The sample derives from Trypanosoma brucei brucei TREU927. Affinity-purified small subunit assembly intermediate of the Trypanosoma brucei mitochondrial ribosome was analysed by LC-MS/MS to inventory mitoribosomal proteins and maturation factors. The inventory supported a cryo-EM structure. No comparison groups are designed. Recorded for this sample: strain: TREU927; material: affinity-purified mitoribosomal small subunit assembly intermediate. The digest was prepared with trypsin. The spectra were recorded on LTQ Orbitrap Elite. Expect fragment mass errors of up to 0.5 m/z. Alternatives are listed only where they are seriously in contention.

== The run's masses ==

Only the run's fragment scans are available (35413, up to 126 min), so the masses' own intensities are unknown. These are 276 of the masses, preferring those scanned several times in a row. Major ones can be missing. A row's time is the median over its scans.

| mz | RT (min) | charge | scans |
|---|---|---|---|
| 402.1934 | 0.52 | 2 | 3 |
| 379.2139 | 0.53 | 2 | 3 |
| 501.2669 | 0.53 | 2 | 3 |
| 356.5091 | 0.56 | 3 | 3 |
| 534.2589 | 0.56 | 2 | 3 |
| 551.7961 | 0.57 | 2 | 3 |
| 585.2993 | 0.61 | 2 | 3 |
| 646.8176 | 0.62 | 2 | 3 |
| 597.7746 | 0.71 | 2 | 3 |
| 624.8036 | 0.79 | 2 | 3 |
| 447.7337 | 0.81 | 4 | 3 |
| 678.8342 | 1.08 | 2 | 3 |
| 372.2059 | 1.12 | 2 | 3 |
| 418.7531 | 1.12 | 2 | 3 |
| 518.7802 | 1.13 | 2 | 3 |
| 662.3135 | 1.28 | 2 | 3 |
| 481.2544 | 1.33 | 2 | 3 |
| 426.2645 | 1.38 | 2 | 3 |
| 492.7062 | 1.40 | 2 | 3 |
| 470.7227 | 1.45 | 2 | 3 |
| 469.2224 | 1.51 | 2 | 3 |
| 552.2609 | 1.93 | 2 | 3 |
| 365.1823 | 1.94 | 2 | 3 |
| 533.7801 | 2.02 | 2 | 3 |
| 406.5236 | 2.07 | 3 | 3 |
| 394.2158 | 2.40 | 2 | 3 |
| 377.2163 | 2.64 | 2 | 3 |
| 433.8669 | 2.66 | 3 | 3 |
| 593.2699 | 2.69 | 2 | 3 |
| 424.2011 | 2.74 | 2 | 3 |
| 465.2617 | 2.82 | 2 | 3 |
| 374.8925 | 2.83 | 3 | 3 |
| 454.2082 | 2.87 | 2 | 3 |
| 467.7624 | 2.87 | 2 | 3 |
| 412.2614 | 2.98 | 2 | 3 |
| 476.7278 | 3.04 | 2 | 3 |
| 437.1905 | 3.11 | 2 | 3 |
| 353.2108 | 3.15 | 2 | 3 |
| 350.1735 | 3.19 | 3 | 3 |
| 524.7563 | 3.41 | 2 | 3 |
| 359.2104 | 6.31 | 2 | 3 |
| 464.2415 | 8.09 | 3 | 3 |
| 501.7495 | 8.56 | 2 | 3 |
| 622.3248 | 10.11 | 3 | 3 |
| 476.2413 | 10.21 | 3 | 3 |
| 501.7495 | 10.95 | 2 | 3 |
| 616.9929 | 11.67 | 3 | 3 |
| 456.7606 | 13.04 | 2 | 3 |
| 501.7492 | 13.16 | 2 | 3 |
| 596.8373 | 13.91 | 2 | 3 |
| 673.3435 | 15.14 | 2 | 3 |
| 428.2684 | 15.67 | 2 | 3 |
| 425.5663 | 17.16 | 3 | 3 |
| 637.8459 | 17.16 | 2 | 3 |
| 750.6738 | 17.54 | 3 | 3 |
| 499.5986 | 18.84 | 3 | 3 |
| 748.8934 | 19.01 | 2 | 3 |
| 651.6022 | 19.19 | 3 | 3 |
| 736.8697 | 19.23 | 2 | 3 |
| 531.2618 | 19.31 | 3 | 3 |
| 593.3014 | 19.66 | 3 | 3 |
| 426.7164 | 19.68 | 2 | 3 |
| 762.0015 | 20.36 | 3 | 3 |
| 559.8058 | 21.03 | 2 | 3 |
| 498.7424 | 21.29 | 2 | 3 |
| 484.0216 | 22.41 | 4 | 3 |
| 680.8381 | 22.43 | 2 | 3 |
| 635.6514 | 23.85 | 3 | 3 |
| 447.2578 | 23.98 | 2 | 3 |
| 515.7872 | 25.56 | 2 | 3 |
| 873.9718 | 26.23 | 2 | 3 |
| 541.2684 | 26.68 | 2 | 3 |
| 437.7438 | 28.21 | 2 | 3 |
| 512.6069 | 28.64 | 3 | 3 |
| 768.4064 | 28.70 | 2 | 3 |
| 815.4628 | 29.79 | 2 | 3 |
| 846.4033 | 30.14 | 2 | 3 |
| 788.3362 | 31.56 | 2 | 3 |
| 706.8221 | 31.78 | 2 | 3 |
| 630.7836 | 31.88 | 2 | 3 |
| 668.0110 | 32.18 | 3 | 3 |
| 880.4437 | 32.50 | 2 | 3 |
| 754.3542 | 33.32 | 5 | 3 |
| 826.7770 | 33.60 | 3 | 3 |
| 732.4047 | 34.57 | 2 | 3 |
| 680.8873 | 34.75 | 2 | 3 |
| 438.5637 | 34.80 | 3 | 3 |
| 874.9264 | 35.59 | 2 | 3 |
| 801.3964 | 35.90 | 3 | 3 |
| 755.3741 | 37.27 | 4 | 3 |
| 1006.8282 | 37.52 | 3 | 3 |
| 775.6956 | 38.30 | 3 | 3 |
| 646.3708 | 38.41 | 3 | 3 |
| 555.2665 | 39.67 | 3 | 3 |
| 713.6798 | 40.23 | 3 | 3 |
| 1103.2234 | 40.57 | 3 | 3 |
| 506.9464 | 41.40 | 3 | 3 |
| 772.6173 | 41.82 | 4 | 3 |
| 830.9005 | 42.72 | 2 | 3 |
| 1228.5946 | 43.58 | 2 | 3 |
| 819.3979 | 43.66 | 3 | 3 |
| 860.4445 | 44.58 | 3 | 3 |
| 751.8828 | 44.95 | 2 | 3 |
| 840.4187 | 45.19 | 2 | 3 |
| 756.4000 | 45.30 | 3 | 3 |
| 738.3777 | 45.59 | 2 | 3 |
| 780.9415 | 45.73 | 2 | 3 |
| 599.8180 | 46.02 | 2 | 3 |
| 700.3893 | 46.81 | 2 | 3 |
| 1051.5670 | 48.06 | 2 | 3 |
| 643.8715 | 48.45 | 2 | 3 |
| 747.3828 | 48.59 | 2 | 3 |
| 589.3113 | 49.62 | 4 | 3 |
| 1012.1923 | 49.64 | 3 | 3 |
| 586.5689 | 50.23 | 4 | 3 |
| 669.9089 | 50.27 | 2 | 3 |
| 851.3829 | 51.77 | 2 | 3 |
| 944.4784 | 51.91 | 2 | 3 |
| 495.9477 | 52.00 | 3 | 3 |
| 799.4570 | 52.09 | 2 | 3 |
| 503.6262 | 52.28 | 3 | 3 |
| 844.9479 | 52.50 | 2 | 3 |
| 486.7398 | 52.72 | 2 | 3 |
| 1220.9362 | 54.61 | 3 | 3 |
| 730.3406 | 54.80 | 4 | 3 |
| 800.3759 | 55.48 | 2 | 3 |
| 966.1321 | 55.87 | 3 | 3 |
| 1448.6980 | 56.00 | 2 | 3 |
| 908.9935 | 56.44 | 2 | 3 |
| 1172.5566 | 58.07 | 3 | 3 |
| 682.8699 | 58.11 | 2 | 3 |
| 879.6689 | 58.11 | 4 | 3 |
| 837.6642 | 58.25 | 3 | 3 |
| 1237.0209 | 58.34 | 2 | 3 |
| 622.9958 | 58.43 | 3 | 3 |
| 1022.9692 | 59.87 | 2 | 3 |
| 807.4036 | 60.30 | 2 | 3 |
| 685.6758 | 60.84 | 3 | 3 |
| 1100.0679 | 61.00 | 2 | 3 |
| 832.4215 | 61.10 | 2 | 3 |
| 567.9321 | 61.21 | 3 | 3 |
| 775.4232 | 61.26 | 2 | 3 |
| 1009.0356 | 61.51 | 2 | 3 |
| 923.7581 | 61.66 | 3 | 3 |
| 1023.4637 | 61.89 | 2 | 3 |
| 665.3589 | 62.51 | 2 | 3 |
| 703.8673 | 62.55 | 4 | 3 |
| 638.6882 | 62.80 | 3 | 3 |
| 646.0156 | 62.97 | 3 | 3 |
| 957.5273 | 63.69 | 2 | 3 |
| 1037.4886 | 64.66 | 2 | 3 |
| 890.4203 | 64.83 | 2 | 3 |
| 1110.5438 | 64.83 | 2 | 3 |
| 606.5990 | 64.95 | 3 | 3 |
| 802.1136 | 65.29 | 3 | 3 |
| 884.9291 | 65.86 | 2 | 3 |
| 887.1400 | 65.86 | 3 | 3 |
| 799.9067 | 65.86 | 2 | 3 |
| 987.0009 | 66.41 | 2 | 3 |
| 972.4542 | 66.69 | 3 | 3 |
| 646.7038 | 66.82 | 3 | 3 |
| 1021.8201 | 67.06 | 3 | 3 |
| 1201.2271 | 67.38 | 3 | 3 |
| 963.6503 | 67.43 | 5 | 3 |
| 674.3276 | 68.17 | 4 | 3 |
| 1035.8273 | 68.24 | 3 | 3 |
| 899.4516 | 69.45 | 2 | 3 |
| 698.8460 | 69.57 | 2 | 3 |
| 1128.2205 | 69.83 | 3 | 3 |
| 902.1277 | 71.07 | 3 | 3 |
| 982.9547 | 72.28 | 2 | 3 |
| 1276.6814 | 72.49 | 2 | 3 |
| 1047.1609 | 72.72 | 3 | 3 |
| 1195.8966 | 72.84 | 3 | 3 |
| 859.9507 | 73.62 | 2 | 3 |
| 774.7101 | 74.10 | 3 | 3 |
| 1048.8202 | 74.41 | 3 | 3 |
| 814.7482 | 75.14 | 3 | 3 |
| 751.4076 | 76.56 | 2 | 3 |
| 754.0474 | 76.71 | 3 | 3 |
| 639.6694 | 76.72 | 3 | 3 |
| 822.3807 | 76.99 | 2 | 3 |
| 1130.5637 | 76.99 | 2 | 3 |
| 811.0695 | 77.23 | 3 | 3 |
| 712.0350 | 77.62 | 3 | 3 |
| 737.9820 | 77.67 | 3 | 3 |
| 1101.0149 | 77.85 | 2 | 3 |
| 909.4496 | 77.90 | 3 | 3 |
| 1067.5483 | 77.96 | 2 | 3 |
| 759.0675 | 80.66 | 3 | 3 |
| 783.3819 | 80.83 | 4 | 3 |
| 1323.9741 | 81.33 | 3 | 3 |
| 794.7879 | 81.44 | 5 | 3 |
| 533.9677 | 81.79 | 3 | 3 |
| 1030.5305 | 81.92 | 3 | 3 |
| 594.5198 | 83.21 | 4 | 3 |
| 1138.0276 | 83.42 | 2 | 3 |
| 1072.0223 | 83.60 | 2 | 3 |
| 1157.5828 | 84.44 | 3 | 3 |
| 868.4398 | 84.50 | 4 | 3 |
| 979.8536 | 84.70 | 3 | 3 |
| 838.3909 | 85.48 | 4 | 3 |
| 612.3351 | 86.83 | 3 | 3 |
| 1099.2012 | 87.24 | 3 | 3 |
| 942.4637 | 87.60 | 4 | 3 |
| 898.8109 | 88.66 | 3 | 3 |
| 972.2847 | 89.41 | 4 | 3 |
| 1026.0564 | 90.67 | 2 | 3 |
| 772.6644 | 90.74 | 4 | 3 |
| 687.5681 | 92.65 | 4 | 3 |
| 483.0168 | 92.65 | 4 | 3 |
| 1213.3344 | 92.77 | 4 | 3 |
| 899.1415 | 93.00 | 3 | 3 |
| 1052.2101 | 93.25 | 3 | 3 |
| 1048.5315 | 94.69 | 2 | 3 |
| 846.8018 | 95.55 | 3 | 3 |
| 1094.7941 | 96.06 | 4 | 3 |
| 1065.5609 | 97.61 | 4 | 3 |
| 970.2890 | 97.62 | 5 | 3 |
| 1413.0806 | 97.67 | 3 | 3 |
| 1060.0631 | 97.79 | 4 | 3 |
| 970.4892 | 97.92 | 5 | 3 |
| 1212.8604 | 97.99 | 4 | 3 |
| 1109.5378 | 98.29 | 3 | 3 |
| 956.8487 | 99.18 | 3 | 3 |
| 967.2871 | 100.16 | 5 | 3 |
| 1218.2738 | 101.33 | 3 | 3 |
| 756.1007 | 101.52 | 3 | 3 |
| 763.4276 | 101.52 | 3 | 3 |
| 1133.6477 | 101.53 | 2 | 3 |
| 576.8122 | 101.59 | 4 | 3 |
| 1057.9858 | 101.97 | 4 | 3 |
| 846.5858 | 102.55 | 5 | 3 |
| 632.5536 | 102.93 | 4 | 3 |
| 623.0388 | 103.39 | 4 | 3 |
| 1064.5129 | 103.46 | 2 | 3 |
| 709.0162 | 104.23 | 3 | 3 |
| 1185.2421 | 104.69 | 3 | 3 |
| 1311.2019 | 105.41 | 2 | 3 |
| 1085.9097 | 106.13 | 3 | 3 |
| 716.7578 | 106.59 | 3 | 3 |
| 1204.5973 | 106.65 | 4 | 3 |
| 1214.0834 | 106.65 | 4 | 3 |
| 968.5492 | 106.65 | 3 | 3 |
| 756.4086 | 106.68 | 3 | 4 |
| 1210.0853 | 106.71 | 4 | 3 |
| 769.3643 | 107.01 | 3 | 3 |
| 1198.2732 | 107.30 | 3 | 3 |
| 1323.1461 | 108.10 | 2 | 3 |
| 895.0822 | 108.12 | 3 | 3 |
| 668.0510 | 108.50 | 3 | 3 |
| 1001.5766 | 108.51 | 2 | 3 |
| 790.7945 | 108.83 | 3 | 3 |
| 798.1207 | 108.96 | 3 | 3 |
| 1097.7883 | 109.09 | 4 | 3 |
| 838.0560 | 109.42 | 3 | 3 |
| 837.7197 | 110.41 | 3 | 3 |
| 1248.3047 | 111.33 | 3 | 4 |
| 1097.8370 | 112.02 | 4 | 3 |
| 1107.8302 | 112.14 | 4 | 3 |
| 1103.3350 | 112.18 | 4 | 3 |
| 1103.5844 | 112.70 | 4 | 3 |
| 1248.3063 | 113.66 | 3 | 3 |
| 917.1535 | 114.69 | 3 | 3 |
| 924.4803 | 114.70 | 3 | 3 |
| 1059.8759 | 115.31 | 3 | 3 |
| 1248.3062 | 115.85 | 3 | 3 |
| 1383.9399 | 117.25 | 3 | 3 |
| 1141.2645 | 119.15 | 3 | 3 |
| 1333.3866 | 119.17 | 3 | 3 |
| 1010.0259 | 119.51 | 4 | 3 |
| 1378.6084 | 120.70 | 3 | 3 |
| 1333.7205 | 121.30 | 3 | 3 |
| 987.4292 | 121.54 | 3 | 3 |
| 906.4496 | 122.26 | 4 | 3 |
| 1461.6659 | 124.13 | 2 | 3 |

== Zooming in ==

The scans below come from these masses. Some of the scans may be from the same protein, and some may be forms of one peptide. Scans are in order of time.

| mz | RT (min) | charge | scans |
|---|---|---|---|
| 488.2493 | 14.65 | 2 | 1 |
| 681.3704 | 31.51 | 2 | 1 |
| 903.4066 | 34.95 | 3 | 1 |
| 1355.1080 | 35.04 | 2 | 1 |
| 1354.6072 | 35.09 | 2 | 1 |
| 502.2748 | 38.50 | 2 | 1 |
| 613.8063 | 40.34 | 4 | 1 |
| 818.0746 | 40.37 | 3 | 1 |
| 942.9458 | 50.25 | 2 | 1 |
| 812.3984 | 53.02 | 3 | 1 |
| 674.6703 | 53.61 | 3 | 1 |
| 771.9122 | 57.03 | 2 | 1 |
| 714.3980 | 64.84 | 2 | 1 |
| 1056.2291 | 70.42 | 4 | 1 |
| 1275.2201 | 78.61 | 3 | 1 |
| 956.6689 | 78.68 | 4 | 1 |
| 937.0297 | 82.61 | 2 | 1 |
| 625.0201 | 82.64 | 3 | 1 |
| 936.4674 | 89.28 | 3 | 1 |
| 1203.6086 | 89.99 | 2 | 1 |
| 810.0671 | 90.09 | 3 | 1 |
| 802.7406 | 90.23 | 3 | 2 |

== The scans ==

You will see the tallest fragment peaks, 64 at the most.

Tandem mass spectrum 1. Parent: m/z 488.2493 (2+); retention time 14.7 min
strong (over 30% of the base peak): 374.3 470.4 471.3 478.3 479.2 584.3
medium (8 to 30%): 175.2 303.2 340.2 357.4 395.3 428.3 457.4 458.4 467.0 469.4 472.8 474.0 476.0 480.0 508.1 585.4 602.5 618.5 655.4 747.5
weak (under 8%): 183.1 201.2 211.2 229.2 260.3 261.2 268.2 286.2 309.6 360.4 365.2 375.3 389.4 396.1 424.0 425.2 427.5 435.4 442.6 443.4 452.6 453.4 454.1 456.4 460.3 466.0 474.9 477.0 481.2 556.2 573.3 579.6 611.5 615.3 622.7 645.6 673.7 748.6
Ranked matches: {"EVEMLAQR": 0.85}
Source protein: Pentacotripeptide-repeat region of PRORP domain-containing protein (Tb10.389.0260, Q388S7)
Ion assignments: [(175.2, "y(1)"), (201.2, "a(2)"), (211.2, "b(2)-H2O"), (229.2, "b(2)"), (286.2, "y(2)-NH3"), (303.2, "y(2)"), (340.2, "b(3)-H2O"), (374.3, "y(3)"), (375.3, "y(3) isotope"), (469.4, "y(4)-H2O"), (471.3, "b(4)-H2O"), (479.2, "parent-H2O(2+)"), (584.3, "b(5)-H2O"), (585.4, "b(5)-H2O isotope"), (602.5, "b(5)"), (618.5, "y(5)"), (655.4, "b(6)-H2O"), (747.5, "y(6)"), (748.6, "y(6) isotope")]

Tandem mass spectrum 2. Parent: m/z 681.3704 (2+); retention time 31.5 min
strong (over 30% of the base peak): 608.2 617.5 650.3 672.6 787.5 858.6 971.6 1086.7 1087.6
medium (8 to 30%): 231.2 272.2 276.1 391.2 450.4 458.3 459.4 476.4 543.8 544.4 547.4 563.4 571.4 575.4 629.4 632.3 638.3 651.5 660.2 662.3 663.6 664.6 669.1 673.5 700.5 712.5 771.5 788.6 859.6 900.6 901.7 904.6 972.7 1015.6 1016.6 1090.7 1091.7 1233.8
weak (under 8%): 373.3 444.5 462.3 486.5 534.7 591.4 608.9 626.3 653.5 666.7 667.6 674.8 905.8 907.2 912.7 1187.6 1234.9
Ranked matches: {"KFDIAHSLFQR": 0.99}
Source protein: Pentacotripeptide-repeat region of PRORP domain-containing protein (Tb10.389.0260, Q388S7)
Ion assignments: [(276.1, "b(2)"), (373.3, "b(3)-H2O"), (391.2, "b(3)"), (450.4, "y(3)"), (476.4, "a(4)"), (543.8, "y(9)(2+)"), (547.4, "a(5)"), (563.4, "y(4)"), (575.4, "b(5)"), (617.5, "y(10)(2+)"), (650.3, "y(5)"), (651.5, "y(5) isotope"), (672.6, "parent-H2O(2+)"), (712.5, "b(6)"), (771.5, "a(7)"), (787.5, "y(6)"), (788.6, "y(6) isotope"), (858.6, "y(7)"), (859.6, "y(7) isotope"), (912.7, "b(8)"), (971.6, "y(8)"), (972.7, "y(8) isotope"), (1086.7, "y(9)"), (1087.6, "y(9) isotope"), (1187.6, "b(10)"), (1233.8, "y(10)"), (1234.9, "y(10) isotope")]

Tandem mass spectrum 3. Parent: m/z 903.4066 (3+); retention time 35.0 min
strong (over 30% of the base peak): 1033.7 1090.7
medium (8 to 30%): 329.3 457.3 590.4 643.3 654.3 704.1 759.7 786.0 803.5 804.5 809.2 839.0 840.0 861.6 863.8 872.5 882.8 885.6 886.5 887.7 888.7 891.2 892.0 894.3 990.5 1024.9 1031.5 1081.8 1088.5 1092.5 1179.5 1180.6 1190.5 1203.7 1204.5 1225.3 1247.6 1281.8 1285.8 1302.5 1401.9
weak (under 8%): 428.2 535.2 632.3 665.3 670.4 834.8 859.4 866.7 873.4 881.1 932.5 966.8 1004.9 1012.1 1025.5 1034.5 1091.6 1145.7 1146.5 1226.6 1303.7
Ranked matches: {"SQLAENPGEGGYVVQSC[Carbamidomethyl]EDQNDALK": 0.99}
Source protein: Pentacotripeptide-repeat region of PRORP domain-containing protein (Tb10.389.0260, Q388S7)
Ion assignments: [(329.3, "b(3)"), (428.2, "y(4)-H2O"), (590.4, "y(10)(2+)"), (643.3, "b(6)"), (654.3, "y(11)(2+)"), (670.4, "y(6)-H2O"), (704.1, "y(12)(2+)"), (803.5, "y(7)"), (804.5, "y(7) isotope"), (809.2, "b(16)(2+)"), (834.8, "y(14)(2+)"), (863.8, "y(15)(2+)"), (892.0, "y(16)(2+)"), (932.5, "y(8)"), (1033.7, "y(19)(2+)"), (1090.7, "y(20)(2+)"), (1092.5, "y(9)"), (1179.5, "y(10)"), (1180.6, "y(10) isotope"), (1190.5, "y(22)(2+)"), (1203.7, "b(12)"), (1225.3, "b(23)(2+)"), (1281.8, "b(24)(2+)"), (1401.9, "b(14)")]

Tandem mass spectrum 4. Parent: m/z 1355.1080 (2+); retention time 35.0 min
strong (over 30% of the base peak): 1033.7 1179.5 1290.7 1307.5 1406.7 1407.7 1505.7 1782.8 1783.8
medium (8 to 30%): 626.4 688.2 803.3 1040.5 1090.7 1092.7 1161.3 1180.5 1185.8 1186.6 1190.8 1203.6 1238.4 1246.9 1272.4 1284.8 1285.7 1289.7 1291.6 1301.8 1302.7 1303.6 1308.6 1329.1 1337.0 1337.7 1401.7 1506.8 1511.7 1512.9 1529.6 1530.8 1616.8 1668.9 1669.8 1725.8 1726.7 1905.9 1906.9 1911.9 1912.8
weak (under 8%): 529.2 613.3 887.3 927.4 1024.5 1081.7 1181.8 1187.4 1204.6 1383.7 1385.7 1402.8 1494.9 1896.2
Ranked matches: {"SQLAENPGEGGYVVQSC[Carbamidomethyl]EDQNDALK selected as M+1": 0.99}
Source protein: Pentacotripeptide-repeat region of PRORP domain-containing protein (Tb10.389.0260, Q388S7)
Ion assignments: [(529.2, "b(5)"), (626.4, "b(6)-NH3"), (1024.5, "y(19)-H2O(2+)"), (1033.7, "y(19)(2+)"), (1040.5, "b(11)"), (1081.7, "y(20)-H2O(2+)"), (1090.7, "y(20)(2+)"), (1092.7, "y(9)"), (1179.5, "y(10)"), (1180.5, "y(10) isotope"), (1190.8, "y(22)(2+)"), (1203.6, "b(12)"), (1204.6, "b(12) isotope"), (1285.7, "b(13)-NH3"), (1289.7, "y(11)-H2O"), (1302.7, "b(13)"), (1303.6, "b(13) isotope"), (1307.5, "y(11)"), (1308.6, "y(11) isotope"), (1383.7, "b(14)-H2O"), (1401.7, "b(14)"), (1402.8, "b(14) isotope"), (1406.7, "y(12)"), (1407.7, "y(12) isotope"), (1505.7, "y(13)"), (1506.8, "y(13) isotope"), (1511.7, "b(15)-H2O"), (1529.6, "b(15)"), (1530.8, "b(15) isotope"), (1616.8, "b(16)"), (1668.9, "y(14)"), (1669.8, "y(14) isotope"), (1725.8, "y(15)"), (1726.7, "y(15) isotope"), (1782.8, "y(16)"), (1783.8, "y(16) isotope"), (1905.9, "b(18)"), (1906.9, "b(18) isotope"), (1911.9, "y(17)"), (1912.8, "y(17) isotope")]

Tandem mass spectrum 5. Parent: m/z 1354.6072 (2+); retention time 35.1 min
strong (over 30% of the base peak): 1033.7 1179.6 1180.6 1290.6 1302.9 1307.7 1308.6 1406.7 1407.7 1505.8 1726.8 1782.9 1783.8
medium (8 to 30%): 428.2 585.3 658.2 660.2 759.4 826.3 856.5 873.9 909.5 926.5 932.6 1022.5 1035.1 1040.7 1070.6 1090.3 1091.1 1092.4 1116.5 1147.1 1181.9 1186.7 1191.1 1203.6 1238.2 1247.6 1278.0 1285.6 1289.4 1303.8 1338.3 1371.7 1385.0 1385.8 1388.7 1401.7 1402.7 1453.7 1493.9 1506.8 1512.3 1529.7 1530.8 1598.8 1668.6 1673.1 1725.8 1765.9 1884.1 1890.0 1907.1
Same neutral mass as scan 3, at another charge and at about the same time. The peaks in common include scan 3's b(12), b(14), y(8), y(9), y(10) and y(19)(2+).
Ranked matches: {"SQLAENPGEGGYVVQSC[Carbamidomethyl]EDQNDALK": 0.90}
Source protein: Pentacotripeptide-repeat region of PRORP domain-containing protein (Tb10.389.0260, Q388S7)
Ion assignments: [(909.5, "b(9)-NH3"), (926.5, "b(9)"), (932.6, "y(8)"), (1022.5, "b(11)-H2O"), (1033.7, "y(19)(2+)"), (1040.7, "b(11)"), (1092.4, "y(9)"), (1179.6, "y(10)"), (1180.6, "y(10) isotope"), (1203.6, "b(12)"), (1238.2, "y(23)-H2O(2+)"), (1285.6, "b(13)-NH3"), (1290.6, "y(11)-NH3"), (1307.7, "y(11)"), (1308.6, "y(11) isotope"), (1388.7, "y(12)-H2O"), (1401.7, "b(14)"), (1402.7, "b(14) isotope"), (1406.7, "y(12)"), (1407.7, "y(12) isotope"), (1505.8, "y(13)"), (1506.8, "y(13) isotope"), (1529.7, "b(15)"), (1530.8, "b(15) isotope"), (1598.8, "b(16)-H2O"), (1725.8, "y(15)"), (1765.9, "y(16)-NH3"), (1782.9, "y(16)"), (1783.8, "y(16) isotope")]

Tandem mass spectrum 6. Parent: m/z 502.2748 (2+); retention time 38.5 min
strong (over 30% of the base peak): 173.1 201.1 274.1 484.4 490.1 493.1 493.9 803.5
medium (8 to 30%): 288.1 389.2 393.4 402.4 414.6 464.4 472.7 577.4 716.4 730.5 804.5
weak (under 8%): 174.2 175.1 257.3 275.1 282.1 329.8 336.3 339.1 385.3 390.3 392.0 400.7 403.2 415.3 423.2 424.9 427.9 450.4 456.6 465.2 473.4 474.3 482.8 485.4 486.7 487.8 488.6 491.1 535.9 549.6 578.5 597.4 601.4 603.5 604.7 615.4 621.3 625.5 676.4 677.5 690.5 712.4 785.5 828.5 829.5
Ranked matches: {"SLSDVLDVR": 0.85}
Source protein: Pentacotripeptide-repeat region of PRORP domain-containing protein (Tb10.389.0260, Q388S7)
Ion assignments: [(173.1, "a(2)"), (175.1, "y(1)"), (201.1, "b(2)"), (257.3, "y(2)-NH3"), (274.1, "y(2)"), (288.1, "b(3)"), (385.3, "b(4)-H2O"), (389.2, "y(3)"), (390.3, "y(3) isotope"), (393.4, "y(7)-H2O(2+)"), (402.4, "y(7)(2+)"), (403.2, "b(4)"), (474.3, "a(5)"), (484.4, "b(5)-H2O or y(4)-H2O"), (493.1, "parent-H2O(2+)"), (597.4, "b(6)-H2O"), (601.4, "y(5)"), (615.4, "b(6)"), (712.4, "b(7)-H2O"), (716.4, "y(6)"), (730.5, "b(7)"), (785.5, "y(7)-H2O"), (803.5, "y(7)"), (804.5, "y(7) isotope"), (829.5, "b(8)")]

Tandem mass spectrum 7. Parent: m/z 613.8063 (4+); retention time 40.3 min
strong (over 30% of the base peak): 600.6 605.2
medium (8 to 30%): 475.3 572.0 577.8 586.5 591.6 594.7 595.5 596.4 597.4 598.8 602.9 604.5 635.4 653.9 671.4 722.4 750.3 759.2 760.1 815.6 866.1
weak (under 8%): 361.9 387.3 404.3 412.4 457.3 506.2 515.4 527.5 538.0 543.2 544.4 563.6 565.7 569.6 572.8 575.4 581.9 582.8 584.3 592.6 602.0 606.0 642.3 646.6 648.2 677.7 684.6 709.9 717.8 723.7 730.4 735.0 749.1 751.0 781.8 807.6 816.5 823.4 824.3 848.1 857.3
Ranked matches: {"QHLIAVSAEDHIMAITSC[Carbamidomethyl]AQTR": 0.99}
Source protein: Pentacotripeptide-repeat region of PRORP domain-containing protein (Tb10.389.0260, Q388S7)
Ion assignments: [(404.3, "y(3)"), (635.4, "y(5)"), (722.4, "y(6)"), (759.2, "b(14)(2+)"), (815.6, "b(15)(2+)"), (823.4, "y(7)"), (866.1, "b(16)(2+)")]

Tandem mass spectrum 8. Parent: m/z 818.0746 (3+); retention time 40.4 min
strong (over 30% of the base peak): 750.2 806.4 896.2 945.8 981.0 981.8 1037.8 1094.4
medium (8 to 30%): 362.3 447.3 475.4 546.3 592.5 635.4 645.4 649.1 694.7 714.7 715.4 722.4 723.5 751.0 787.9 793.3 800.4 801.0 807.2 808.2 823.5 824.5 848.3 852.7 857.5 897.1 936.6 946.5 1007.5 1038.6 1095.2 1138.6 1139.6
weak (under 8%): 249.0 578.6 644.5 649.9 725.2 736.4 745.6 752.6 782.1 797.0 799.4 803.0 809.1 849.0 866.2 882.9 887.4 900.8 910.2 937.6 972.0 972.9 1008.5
Same neutral mass as scan 7, at another charge and at about the same time. The peaks in common include that scan's b(16)(2+), y(5), y(6) and y(7).
Ranked matches: {"QHLIAVSAEDHIMAITSC[Carbamidomethyl]AQTR": 0.99}
Source protein: Pentacotripeptide-repeat region of PRORP domain-containing protein (Tb10.389.0260, Q388S7)
Ion assignments: [(362.3, "b(3)-NH3"), (475.4, "y(4)"), (546.3, "b(5)-NH3"), (592.5, "b(11)-H2O(2+)"), (635.4, "y(5)"), (644.5, "b(6)-H2O"), (645.4, "b(6)-NH3"), (722.4, "y(6)"), (750.2, "b(14)-H2O(2+)"), (752.6, "y(13)(2+)"), (806.4, "b(15)-H2O(2+) or y(7)-NH3"), (823.5, "y(7)"), (824.5, "y(7) isotope"), (852.7, "y(15)(2+)"), (866.2, "b(16)(2+)"), (896.2, "y(16)(2+)"), (936.6, "y(8)"), (937.6, "y(8) isotope"), (945.8, "y(17)(2+)"), (972.0, "y(18)-H2O(2+)"), (981.0, "y(18)(2+)"), (1007.5, "y(9)"), (1008.5, "y(9) isotope"), (1037.8, "y(19)(2+)"), (1094.4, "y(20)(2+)"), (1138.6, "y(10)")]

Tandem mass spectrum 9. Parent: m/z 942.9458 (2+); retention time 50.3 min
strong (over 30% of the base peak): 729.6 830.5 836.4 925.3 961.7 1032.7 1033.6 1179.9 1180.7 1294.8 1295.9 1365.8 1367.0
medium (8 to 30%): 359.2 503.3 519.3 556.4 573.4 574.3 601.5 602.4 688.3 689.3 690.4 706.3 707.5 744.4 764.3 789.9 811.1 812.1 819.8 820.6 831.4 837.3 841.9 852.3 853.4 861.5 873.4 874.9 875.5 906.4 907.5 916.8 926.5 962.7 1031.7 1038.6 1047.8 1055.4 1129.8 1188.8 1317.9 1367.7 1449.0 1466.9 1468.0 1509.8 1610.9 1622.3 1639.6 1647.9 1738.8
Ranked matches: {"C[Carbamidomethyl]SGNTADFAMTQELLVK": 0.99}
Source protein: Pentacotripeptide-repeat region of PRORP domain-containing protein (Tb10.389.0260, Q388S7)
Ion assignments: [(503.3, "b(5)-NH3"), (573.4, "b(6)-H2O"), (574.3, "b(6)-NH3"), (601.5, "y(5)"), (688.3, "b(7)-H2O"), (706.3, "b(7)"), (729.6, "y(6)"), (819.8, "y(15)(2+)"), (830.5, "y(7)"), (831.4, "y(7) isotope"), (836.4, "b(8)-NH3"), (837.3, "b(8)-NH3 isotope"), (906.4, "b(9)-H2O"), (907.5, "b(9)-NH3"), (961.7, "y(8)"), (962.7, "y(8) isotope"), (1032.7, "y(9)"), (1033.6, "y(9) isotope"), (1055.4, "b(10)"), (1179.9, "y(10)"), (1180.7, "y(10) isotope"), (1294.8, "y(11)"), (1295.9, "y(11) isotope"), (1365.8, "y(12)"), (1367.0, "y(12) isotope"), (1466.9, "y(13)"), (1509.8, "b(14)-NH3"), (1738.8, "b(16)")]

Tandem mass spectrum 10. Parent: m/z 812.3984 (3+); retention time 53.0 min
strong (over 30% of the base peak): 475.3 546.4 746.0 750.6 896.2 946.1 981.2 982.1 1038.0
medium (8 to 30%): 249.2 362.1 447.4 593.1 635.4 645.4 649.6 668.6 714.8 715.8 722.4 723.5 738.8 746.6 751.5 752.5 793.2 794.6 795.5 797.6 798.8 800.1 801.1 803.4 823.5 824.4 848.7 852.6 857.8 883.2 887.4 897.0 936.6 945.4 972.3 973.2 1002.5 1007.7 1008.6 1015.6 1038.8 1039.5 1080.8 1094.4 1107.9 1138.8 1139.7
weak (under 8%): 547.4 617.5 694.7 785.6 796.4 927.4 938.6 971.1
Compared with scan 7, this peptide measures about 17.02 Da lighter. Shared peaks include scan 7's y(5), y(6) and y(7). Shifted by that mass, divided by the ion's charge: that scan's b(14)(2+) to 750.6, b(16)(2+) to 857.8.
Ranked matches: {"[Gln->pyro-Glu]-QHLIAVSAEDHIMAITSC[Carbamidomethyl]AQTR": 0.99}
Source protein: Pentacotripeptide-repeat region of PRORP domain-containing protein (Tb10.389.0260, Q388S7)
Ion assignments: [(249.2, "b(2)"), (475.3, "y(4) or b(4)"), (546.4, "b(5)"), (547.4, "b(5) isotope"), (593.1, "b(11)(2+)"), (635.4, "y(5)"), (645.4, "b(6)"), (649.6, "b(12)(2+)"), (722.4, "y(6)"), (723.5, "y(6) isotope"), (750.6, "b(14)(2+)"), (785.6, "b(8)-H2O"), (803.4, "b(8)"), (823.5, "y(7)"), (824.4, "y(7) isotope"), (848.7, "b(16)-H2O(2+)"), (852.6, "y(15)(2+)"), (857.8, "b(16)(2+)"), (896.2, "y(16)(2+)"), (936.6, "y(8)"), (945.4, "y(17)(2+)"), (981.2, "y(18)(2+) or b(18)(2+)"), (1007.7, "y(9) or b(19)-H2O(2+)"), (1038.0, "y(19)(2+)"), (1080.8, "b(20)(2+)"), (1094.4, "y(20)(2+)")]

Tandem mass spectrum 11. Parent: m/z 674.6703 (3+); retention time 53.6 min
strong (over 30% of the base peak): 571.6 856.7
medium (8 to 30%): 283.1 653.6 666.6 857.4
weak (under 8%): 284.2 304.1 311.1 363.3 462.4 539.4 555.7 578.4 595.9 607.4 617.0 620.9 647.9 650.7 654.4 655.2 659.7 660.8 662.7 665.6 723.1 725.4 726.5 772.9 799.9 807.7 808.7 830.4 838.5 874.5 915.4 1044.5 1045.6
Ranked matches: {"YFPAVFDQSLEPLSGSHK": 0.90}
Source protein: Pentacotripeptide-repeat region of PRORP domain-containing protein (Tb10.389.0260, Q388S7)
Ion assignments: [(283.1, "a(2)"), (311.1, "b(2)"), (571.6, "y(16)(3+)"), (723.1, "y(13)(2+)"), (856.7, "y(16)(2+)")]

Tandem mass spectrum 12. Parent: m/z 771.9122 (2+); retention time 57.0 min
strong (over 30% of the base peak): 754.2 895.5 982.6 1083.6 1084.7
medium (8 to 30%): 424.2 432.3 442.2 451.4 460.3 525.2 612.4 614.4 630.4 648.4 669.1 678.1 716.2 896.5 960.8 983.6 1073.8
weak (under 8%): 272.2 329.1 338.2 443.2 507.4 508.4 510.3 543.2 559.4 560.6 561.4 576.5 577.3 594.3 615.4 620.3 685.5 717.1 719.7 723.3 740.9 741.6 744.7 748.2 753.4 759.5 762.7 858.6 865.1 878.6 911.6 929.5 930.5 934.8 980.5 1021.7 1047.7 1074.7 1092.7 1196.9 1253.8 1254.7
Ranked matches: {"STTGITSPLAYLYR": 0.99}
Source protein: Pentacotripeptide-repeat region of PRORP domain-containing protein (Tb10.389.0260, Q388S7)
Ion assignments: [(272.2, "b(3)-H2O"), (329.1, "b(4)-H2O"), (338.2, "y(2)"), (432.3, "a(5)"), (442.2, "b(5)-H2O"), (443.2, "b(5)-H2O isotope"), (451.4, "y(3)"), (460.3, "b(5)"), (561.4, "b(6)"), (614.4, "y(4)"), (615.4, "y(4) isotope"), (620.3, "a(7)"), (630.4, "b(7)-H2O"), (648.4, "b(7)"), (669.1, "y(12)-H2O(2+)"), (678.1, "y(12)(2+)"), (685.5, "y(5)"), (858.6, "b(9)"), (878.6, "y(7)-NH3"), (895.5, "y(7)"), (896.5, "y(7) isotope"), (911.6, "b(10)-H2O"), (929.5, "b(10)"), (930.5, "b(10) isotope"), (982.6, "y(8)"), (983.6, "y(8) isotope"), (1083.6, "y(9)"), (1084.7, "y(9) isotope"), (1092.7, "b(11)"), (1196.9, "y(10)"), (1253.8, "y(11)"), (1254.7, "y(11) isotope")]

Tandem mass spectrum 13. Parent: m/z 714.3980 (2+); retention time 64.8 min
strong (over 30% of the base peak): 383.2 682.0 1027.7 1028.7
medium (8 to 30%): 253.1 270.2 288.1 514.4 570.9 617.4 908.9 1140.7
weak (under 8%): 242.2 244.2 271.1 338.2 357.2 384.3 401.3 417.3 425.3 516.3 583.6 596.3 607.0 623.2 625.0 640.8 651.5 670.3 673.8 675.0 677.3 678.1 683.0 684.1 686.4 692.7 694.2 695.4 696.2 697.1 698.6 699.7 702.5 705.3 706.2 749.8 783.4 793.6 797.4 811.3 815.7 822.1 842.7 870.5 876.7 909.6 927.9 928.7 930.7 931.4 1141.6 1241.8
Ranked matches: {"WTLPDVVTVEIR": 0.99}
Source protein: Pentacotripeptide-repeat region of PRORP domain-containing protein (Tb10.389.0260, Q388S7)
Ion assignments: [(270.2, "b(2)-H2O or y(2)-H2O"), (288.1, "b(2)"), (383.2, "b(3)-H2O"), (384.3, "b(3)-H2O isotope"), (401.3, "b(3)"), (417.3, "y(3)"), (514.4, "y(9)(2+)"), (516.3, "y(4)"), (570.9, "y(10)(2+)"), (617.4, "y(5)"), (797.4, "y(7)-H2O"), (811.3, "b(7)"), (815.7, "y(7)"), (930.7, "y(8)"), (1027.7, "y(9)"), (1028.7, "y(9) isotope"), (1140.7, "y(10) or b(10)"), (1241.8, "y(11)")]

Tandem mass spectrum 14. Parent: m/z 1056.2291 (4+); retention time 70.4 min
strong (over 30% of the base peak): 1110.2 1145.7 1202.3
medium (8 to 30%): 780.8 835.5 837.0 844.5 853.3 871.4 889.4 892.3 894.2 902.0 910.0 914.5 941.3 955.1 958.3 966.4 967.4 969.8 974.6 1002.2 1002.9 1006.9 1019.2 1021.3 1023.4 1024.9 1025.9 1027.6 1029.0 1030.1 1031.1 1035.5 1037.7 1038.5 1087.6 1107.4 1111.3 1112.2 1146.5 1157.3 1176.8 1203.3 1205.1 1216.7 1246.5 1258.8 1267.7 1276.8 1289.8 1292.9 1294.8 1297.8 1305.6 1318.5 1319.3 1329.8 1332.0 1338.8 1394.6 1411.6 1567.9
Ranked matches: {"QLRDGGFDPTPDTYAALIAC[Carbamidomethyl]C[Carbamidomethyl]ASAQEPTMGFGFYHEAR selected as M+1": 0.90}
Source protein: Pentacotripeptide-repeat region of PRORP domain-containing protein (Tb10.389.0260, Q388S7)
Ion assignments: [(889.4, "b(8)"), (910.0, "b(17)(2+)"), (966.4, "b(18)(2+)"), (1002.2, "b(19)(2+)"), (1087.6, "b(10)"), (1110.2, "y(19)(2+)"), (1145.7, "y(20)(2+)"), (1202.3, "y(21)(2+)"), (1258.8, "y(22)(2+)"), (1276.8, "b(24)(2+)"), (1329.8, "y(24)(2+)"), (1394.6, "y(12)-H2O"), (1567.9, "y(28)(2+)")]

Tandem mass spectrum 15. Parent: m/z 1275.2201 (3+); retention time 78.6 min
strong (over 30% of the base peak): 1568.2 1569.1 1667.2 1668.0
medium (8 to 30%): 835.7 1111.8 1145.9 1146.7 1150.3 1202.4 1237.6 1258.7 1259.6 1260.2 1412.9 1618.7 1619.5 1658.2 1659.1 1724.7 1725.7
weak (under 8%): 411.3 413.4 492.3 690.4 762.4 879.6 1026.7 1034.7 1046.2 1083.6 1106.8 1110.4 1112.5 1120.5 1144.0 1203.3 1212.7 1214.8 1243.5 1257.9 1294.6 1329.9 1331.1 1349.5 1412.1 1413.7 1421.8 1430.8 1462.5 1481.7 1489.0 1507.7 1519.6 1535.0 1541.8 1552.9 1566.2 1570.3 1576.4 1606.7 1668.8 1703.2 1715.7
Ranked matches: {"DGGFDPTPDTYAALIAC[Carbamidomethyl]C[Carbamidomethyl]ASAQEPTMGFGFYHEAR": 0.99}
Source protein: Pentacotripeptide-repeat region of PRORP domain-containing protein (Tb10.389.0260, Q388S7)
Ion assignments: [(492.3, "b(5)"), (690.4, "b(7)"), (835.7, "y(14)(2+)"), (1083.6, "y(9)"), (1111.8, "y(30)(3+)"), (1145.9, "y(20)(2+)"), (1150.3, "y(31)(3+)"), (1202.4, "y(21)(2+)"), (1237.6, "b(12)"), (1258.7, "y(22)(2+)"), (1329.9, "y(24)(2+)"), (1412.9, "y(12)"), (1413.7, "y(12) isotope"), (1541.8, "y(13)"), (1566.2, "b(30)-H2O(2+)"), (1568.2, "y(28)(2+)"), (1618.7, "y(29)(2+)"), (1658.2, "y(30)-H2O(2+) or y(30)-NH3(2+)"), (1667.2, "y(30)(2+)"), (1724.7, "y(31)(2+)")]

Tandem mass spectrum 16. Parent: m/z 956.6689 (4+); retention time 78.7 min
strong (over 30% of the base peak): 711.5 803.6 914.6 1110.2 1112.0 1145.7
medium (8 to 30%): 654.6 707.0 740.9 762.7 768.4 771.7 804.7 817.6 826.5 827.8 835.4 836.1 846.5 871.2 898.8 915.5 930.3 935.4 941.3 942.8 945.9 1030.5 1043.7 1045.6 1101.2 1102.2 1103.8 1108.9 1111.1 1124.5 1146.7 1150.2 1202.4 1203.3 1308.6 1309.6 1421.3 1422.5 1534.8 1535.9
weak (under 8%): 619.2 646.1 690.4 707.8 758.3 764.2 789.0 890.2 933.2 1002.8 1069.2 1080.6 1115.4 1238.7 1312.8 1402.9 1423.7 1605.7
Same neutral mass as scan 15, in a different charge state and at about the same time. Recurring here: scan 15's b(7), y(14)(2+), y(20)(2+), y(21)(2+), y(30)(3+) and y(31)(3+).
Ranked matches: {"DGGFDPTPDTYAALIAC[Carbamidomethyl]C[Carbamidomethyl]ASAQEPTMGFGFYHEAR": 0.90}
Source protein: Pentacotripeptide-repeat region of PRORP domain-containing protein (Tb10.389.0260, Q388S7)
Ion assignments: [(690.4, "b(7)"), (707.0, "y(12)(2+)"), (711.5, "b(14)(2+)"), (764.2, "y(20)(3+)"), (803.6, "b(16)(2+)"), (835.4, "y(14)(2+)"), (871.2, "y(15)(2+)"), (914.6, "y(16)(2+)"), (1045.6, "y(28)(3+)"), (1069.2, "b(21)-H2O(2+)"), (1101.2, "y(19)-H2O(2+)"), (1110.2, "y(19)(2+)"), (1112.0, "y(30)(3+)"), (1145.7, "y(20)(2+)"), (1150.2, "y(31)(3+)"), (1202.4, "y(21)(2+)"), (1308.6, "b(13)"), (1309.6, "b(13) isotope"), (1534.8, "b(15)"), (1535.9, "b(15) isotope"), (1605.7, "b(16)")]

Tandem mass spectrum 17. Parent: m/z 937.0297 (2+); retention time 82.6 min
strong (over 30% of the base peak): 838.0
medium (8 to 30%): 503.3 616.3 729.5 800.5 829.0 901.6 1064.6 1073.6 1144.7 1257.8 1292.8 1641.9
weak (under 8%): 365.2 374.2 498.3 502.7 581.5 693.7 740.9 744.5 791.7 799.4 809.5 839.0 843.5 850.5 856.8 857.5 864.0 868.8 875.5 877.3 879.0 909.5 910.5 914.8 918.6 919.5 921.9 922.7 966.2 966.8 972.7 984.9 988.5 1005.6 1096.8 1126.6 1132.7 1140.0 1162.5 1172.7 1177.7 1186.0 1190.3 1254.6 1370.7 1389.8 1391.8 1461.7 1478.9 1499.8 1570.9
Ranked matches: {"VVPVSVDLYTALIEAAGR": 0.90}
Source protein: Pentacotripeptide-repeat region of PRORP domain-containing protein (Tb10.389.0260, Q388S7)
Ion assignments: [(374.2, "y(4)"), (503.3, "y(5)"), (581.5, "b(6)"), (616.3, "y(6)"), (729.5, "y(7)"), (800.5, "y(8)"), (809.5, "b(8)"), (829.0, "y(16)-H2O(2+)"), (838.0, "y(16)(2+)"), (901.6, "y(9)"), (1064.6, "y(10)"), (1073.6, "b(10)"), (1126.6, "b(11)-H2O"), (1144.7, "b(11)"), (1177.7, "y(11)"), (1257.8, "b(12)"), (1292.8, "y(12)"), (1370.7, "b(13)"), (1391.8, "y(13)"), (1478.9, "y(14)"), (1499.8, "b(14)"), (1570.9, "b(15)"), (1641.9, "b(16)")]

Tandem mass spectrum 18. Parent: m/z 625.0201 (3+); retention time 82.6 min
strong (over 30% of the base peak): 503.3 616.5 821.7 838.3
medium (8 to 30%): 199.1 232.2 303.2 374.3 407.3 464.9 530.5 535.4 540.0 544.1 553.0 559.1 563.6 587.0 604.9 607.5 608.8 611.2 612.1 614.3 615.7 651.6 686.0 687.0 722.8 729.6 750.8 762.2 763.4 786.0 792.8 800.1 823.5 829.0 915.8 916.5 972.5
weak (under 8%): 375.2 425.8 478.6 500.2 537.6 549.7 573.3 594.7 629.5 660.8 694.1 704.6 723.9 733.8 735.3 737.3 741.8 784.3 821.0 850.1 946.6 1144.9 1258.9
Same neutral mass as scan 17, in a different charge state and at about the same time. Recurring here: that scan's y(4), y(5), y(6), y(7) and y(16)(2+).
Ranked matches: {"VVPVSVDLYTALIEAAGR": 0.99}
Source protein: Pentacotripeptide-repeat region of PRORP domain-containing protein (Tb10.389.0260, Q388S7)
Ion assignments: [(199.1, "b(2)"), (232.2, "y(2)"), (303.2, "y(3)"), (374.3, "y(4)"), (375.2, "y(4) isotope"), (503.3, "y(5)"), (537.6, "b(10)(2+)"), (573.3, "b(11)(2+)"), (616.5, "y(6)"), (629.5, "b(12)(2+)"), (686.0, "b(13)(2+)"), (729.6, "y(7)"), (750.8, "b(14)(2+)"), (786.0, "b(15)(2+)"), (821.7, "b(16)(2+)"), (829.0, "y(16)-H2O(2+)"), (838.3, "y(16)(2+)"), (850.1, "b(17)(2+)"), (972.5, "b(9)")]

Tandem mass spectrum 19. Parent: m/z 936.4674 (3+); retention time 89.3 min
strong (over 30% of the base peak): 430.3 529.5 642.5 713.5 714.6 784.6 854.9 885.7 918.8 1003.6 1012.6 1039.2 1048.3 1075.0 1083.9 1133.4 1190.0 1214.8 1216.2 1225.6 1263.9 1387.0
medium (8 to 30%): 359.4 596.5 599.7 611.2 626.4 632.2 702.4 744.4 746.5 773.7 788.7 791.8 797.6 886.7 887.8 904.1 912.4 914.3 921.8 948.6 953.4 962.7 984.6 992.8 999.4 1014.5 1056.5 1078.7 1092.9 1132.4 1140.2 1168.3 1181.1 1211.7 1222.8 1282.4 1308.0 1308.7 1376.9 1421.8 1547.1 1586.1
Ranked matches: {"FMQHAEC[Carbamidomethyl]GTFVITADDVTAALVALAR": 0.99}
Source protein: Pentacotripeptide-repeat region of PRORP domain-containing protein (Tb10.389.0260, Q388S7)
Ion assignments: [(359.4, "y(3)"), (430.3, "y(4)"), (529.5, "y(5)"), (642.5, "y(6)"), (713.5, "y(7)"), (714.6, "y(7) isotope"), (744.4, "b(6)"), (784.6, "y(8)"), (797.6, "b(14)(2+)"), (854.9, "b(15)(2+)"), (885.7, "y(9)"), (886.7, "y(9) isotope"), (912.4, "b(16)(2+)"), (984.6, "y(10)"), (1003.6, "b(18)-H2O(2+)"), (1012.6, "b(18)(2+)"), (1039.2, "b(19)-H2O(2+)"), (1048.3, "b(19)(2+)"), (1083.9, "b(20)(2+)"), (1140.2, "b(21)(2+)"), (1190.0, "b(22)(2+)"), (1214.8, "y(12)"), (1216.2, "b(23)-H2O(2+)"), (1225.6, "b(23)(2+)"), (1421.8, "b(12)")]

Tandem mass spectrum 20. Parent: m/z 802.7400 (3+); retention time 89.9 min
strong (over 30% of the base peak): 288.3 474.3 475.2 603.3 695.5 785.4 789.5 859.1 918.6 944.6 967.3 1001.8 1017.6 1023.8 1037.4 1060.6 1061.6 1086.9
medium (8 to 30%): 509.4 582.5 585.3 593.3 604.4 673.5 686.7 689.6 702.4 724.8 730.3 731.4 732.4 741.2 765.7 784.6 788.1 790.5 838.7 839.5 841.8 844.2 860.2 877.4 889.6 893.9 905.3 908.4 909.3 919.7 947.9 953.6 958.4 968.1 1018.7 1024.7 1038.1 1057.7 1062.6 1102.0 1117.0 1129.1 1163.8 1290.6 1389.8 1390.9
Ranked matches: {"AVVEETTFALDNVVESVEGELR": 0.99}
Source protein: Pentacotripeptide-repeat region of PRORP domain-containing protein (Tb10.389.0260, Q388S7)
Ion assignments: [(288.3, "y(2)"), (474.3, "y(4)"), (475.2, "y(4) isotope"), (509.4, "y(9)(2+)"), (585.3, "y(5)-H2O"), (603.3, "y(5)"), (604.4, "y(5) isotope"), (673.5, "y(12)(2+)"), (695.5, "b(13)(2+)"), (702.4, "y(6)"), (730.3, "b(7) or y(13)(2+)"), (765.7, "y(14)(2+)"), (789.5, "y(7)"), (790.5, "y(7) isotope"), (877.4, "b(8)"), (889.6, "y(16)(2+)"), (918.6, "y(8)"), (919.7, "y(8) isotope"), (967.3, "b(18)(2+)"), (1017.6, "y(9)"), (1018.7, "y(9) isotope"), (1290.6, "b(12)"), (1389.8, "b(13)"), (1390.9, "b(13) isotope")]

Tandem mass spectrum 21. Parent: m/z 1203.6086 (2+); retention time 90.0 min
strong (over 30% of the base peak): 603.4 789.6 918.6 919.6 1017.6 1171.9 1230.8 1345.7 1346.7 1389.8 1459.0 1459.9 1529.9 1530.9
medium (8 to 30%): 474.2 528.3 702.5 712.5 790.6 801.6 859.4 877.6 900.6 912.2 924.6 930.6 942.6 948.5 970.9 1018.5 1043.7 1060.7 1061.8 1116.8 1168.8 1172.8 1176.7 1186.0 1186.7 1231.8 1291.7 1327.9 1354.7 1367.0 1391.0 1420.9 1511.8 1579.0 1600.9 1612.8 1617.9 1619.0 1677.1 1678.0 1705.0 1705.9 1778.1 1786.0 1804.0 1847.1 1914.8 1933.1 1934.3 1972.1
Same neutral mass as scan 20, in a different charge state and at about the same time. Shared peaks include that scan's b(8), b(13), y(4), y(5), y(6), y(7), y(8) and y(9).
Ranked matches: {"AVVEETTFALDNVVESVEGELR": 0.99}
Source protein: Pentacotripeptide-repeat region of PRORP domain-containing protein (Tb10.389.0260, Q388S7)
Ion assignments: [(474.2, "y(4)"), (528.3, "b(5)"), (603.4, "y(5)"), (702.5, "y(6)"), (712.5, "b(7)-H2O"), (789.6, "y(7)"), (790.6, "y(7) isotope"), (859.4, "b(8)-H2O"), (877.6, "b(8)"), (900.6, "y(8)-H2O"), (918.6, "y(8)"), (919.6, "y(8) isotope"), (930.6, "b(9)-H2O"), (948.5, "b(9)"), (1017.6, "y(9)"), (1018.5, "y(9) isotope"), (1043.7, "b(10)-H2O"), (1061.8, "b(10)"), (1116.8, "y(10)"), (1176.7, "b(11)"), (1230.8, "y(11)"), (1231.8, "y(11) isotope"), (1345.7, "y(12)"), (1346.7, "y(12) isotope"), (1389.8, "b(13)"), (1391.0, "b(13) isotope"), (1459.0, "y(13)"), (1459.9, "y(13) isotope"), (1511.8, "y(14)-H2O"), (1529.9, "y(14)"), (1530.9, "y(14) isotope"), (1600.9, "b(15)-NH3"), (1617.9, "b(15)"), (1619.0, "b(15) isotope"), (1677.1, "y(15)"), (1678.0, "y(15) isotope"), (1705.0, "b(16)"), (1778.1, "y(16)"), (1786.0, "b(17)-H2O"), (1804.0, "b(17)"), (1933.1, "b(18)"), (1972.1, "b(19)-H2O")]

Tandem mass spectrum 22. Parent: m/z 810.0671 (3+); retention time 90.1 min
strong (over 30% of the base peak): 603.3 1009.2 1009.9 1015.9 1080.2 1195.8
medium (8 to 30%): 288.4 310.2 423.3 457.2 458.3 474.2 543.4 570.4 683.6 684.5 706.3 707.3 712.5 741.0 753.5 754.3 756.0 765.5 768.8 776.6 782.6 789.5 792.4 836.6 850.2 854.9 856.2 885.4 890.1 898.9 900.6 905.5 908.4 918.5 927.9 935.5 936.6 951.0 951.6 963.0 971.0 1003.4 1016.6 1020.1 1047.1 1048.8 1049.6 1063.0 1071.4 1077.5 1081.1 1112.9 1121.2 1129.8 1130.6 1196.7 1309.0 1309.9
Relative to scan 21, the neutral mass is about 21.98 Da heavier. Shared peaks include that scan's y(4), y(5), y(7) and y(8).
Ranked matches: {"AVVEETTFALDNVVESVEGELR plus a sodium ion in place of a proton (+21.982 Da), site not determined": 0.90}
Source protein: Pentacotripeptide-repeat region of PRORP domain-containing protein (Tb10.389.0260, Q388S7)
Ion assignments: [(288.4, "y(2)"), (457.2, "y(4)-NH3"), (474.2, "y(4)"), (603.3, "y(5)"), (706.3, "b(13)(2+)"), (741.0, "y(13)(2+)"), (756.0, "b(14)(2+)"), (776.6, "y(14)(2+)"), (789.5, "y(7)"), (850.2, "y(15)(2+)"), (900.6, "y(16)(2+)"), (918.5, "y(8)"), (951.0, "y(17)(2+)"), (1015.9, "y(18)(2+)"), (1071.4, "b(20)(2+) or y(19)-H2O(2+)"), (1080.2, "y(19)(2+)"), (1129.8, "y(20)(2+)")]

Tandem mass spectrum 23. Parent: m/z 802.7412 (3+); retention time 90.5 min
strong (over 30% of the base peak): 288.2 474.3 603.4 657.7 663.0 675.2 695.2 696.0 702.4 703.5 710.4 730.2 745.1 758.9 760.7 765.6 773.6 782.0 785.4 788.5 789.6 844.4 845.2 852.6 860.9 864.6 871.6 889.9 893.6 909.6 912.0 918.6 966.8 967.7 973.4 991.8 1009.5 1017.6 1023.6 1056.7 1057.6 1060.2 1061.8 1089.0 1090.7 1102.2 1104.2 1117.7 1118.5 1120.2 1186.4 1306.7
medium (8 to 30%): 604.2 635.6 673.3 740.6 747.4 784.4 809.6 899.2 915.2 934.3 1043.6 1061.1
Same neutral mass as scan 21, at another charge. Recurring here: that scan's y(4), y(5), y(6), y(7), y(8) and y(9).
Ranked matches: {"AVVEETTFALDNVVESVEGELR": 0.99}
Source protein: Pentacotripeptide-repeat region of PRORP domain-containing protein (Tb10.389.0260, Q388S7)
Ion assignments: [(288.2, "y(2)"), (474.3, "y(4)"), (603.4, "y(5)"), (604.2, "y(5) isotope"), (673.3, "y(12)(2+)"), (702.4, "y(6)"), (730.2, "y(13)(2+)"), (745.1, "b(14)(2+)"), (765.6, "y(14)(2+)"), (789.6, "y(7)"), (809.6, "b(15)(2+)"), (889.9, "y(16)(2+)"), (918.6, "y(8)"), (1017.6, "y(9)"), (1043.6, "b(10)-H2O"), (1060.2, "b(20)(2+)")]

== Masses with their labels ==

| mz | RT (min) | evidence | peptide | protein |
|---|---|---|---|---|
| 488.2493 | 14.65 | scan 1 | EVEMLAQR | Pentacotripeptide-repeat region of PRORP domain-containing protein (Q388S7) |
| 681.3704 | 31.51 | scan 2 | KFDIAHSLFQR | Pentacotripeptide-repeat region of PRORP domain-containing protein (Q388S7) |
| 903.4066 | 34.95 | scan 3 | SQLAENPGEGGYVVQSC[Carbamidomethyl]EDQNDALK | Pentacotripeptide-repeat region of PRORP domain-containing protein (Q388S7) |
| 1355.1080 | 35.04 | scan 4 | SQLAENPGEGGYVVQSC[Carbamidomethyl]EDQNDALK selected as M+1 | Pentacotripeptide-repeat region of PRORP domain-containing protein (Q388S7) |
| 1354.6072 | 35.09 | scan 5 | SQLAENPGEGGYVVQSC[Carbamidomethyl]EDQNDALK | Pentacotripeptide-repeat region of PRORP domain-containing protein (Q388S7) |
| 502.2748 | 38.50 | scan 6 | SLSDVLDVR | Pentacotripeptide-repeat region of PRORP domain-containing protein (Q388S7) |
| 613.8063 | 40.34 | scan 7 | QHLIAVSAEDHIMAITSC[Carbamidomethyl]AQTR | Pentacotripeptide-repeat region of PRORP domain-containing protein (Q388S7) |
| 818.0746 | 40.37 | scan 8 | QHLIAVSAEDHIMAITSC[Carbamidomethyl]AQTR | Pentacotripeptide-repeat region of PRORP domain-containing protein (Q388S7) |
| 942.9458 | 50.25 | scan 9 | C[Carbamidomethyl]SGNTADFAMTQELLVK | Pentacotripeptide-repeat region of PRORP domain-containing protein (Q388S7) |
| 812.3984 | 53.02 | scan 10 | [Gln->pyro-Glu]-QHLIAVSAEDHIMAITSC[Carbamidomethyl]AQTR | Pentacotripeptide-repeat region of PRORP domain-containing protein (Q388S7) |
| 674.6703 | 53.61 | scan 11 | YFPAVFDQSLEPLSGSHK | Pentacotripeptide-repeat region of PRORP domain-containing protein (Q388S7) |
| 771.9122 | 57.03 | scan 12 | STTGITSPLAYLYR | Pentacotripeptide-repeat region of PRORP domain-containing protein (Q388S7) |
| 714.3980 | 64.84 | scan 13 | WTLPDVVTVEIR | Pentacotripeptide-repeat region of PRORP domain-containing protein (Q388S7) |
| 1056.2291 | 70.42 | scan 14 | QLRDGGFDPTPDTYAALIAC[Carbamidomethyl]C[Carbamidomethyl]ASAQEPTMGFGFYHEAR selected as M+1 | Pentacotripeptide-repeat region of PRORP domain-containing protein (Q388S7) |
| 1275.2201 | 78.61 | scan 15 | DGGFDPTPDTYAALIAC[Carbamidomethyl]C[Carbamidomethyl]ASAQEPTMGFGFYHEAR | Pentacotripeptide-repeat region of PRORP domain-containing protein (Q388S7) |
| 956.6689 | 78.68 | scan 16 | DGGFDPTPDTYAALIAC[Carbamidomethyl]C[Carbamidomethyl]ASAQEPTMGFGFYHEAR | Pentacotripeptide-repeat region of PRORP domain-containing protein (Q388S7) |
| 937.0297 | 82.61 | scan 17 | VVPVSVDLYTALIEAAGR | Pentacotripeptide-repeat region of PRORP domain-containing protein (Q388S7) |
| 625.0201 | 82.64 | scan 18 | VVPVSVDLYTALIEAAGR | Pentacotripeptide-repeat region of PRORP domain-containing protein (Q388S7) |
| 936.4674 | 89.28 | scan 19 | FMQHAEC[Carbamidomethyl]GTFVITADDVTAALVALAR | Pentacotripeptide-repeat region of PRORP domain-containing protein (Q388S7) |
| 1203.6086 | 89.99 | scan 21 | AVVEETTFALDNVVESVEGELR | Pentacotripeptide-repeat region of PRORP domain-containing protein (Q388S7) |
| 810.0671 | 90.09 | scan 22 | AVVEETTFALDNVVESVEGELR and a sodium ion in place of a proton (+21.982 Da), position not fixed by the fragments | Pentacotripeptide-repeat region of PRORP domain-containing protein (Q388S7) |
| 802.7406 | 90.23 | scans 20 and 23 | AVVEETTFALDNVVESVEGELR | Pentacotripeptide-repeat region of PRORP domain-containing protein (Q388S7) |

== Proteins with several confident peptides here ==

- Scans 1, 2, 3, 4, 5, 6, 7, 8, 9, 10, 11, 12, 13, 14, 15, 16, 17, 18, 19, 20, 21, 22 and 23: 14 peptides of Pentacotripeptide-repeat region of PRORP domain-containing protein (Tb10.389.0260, Q388S7). These scans cover residues 28-45, 82-95, 132-156, 164-172, 207-214, 242-253, 315-412, 418-435 and 452-489 of its 928 residues.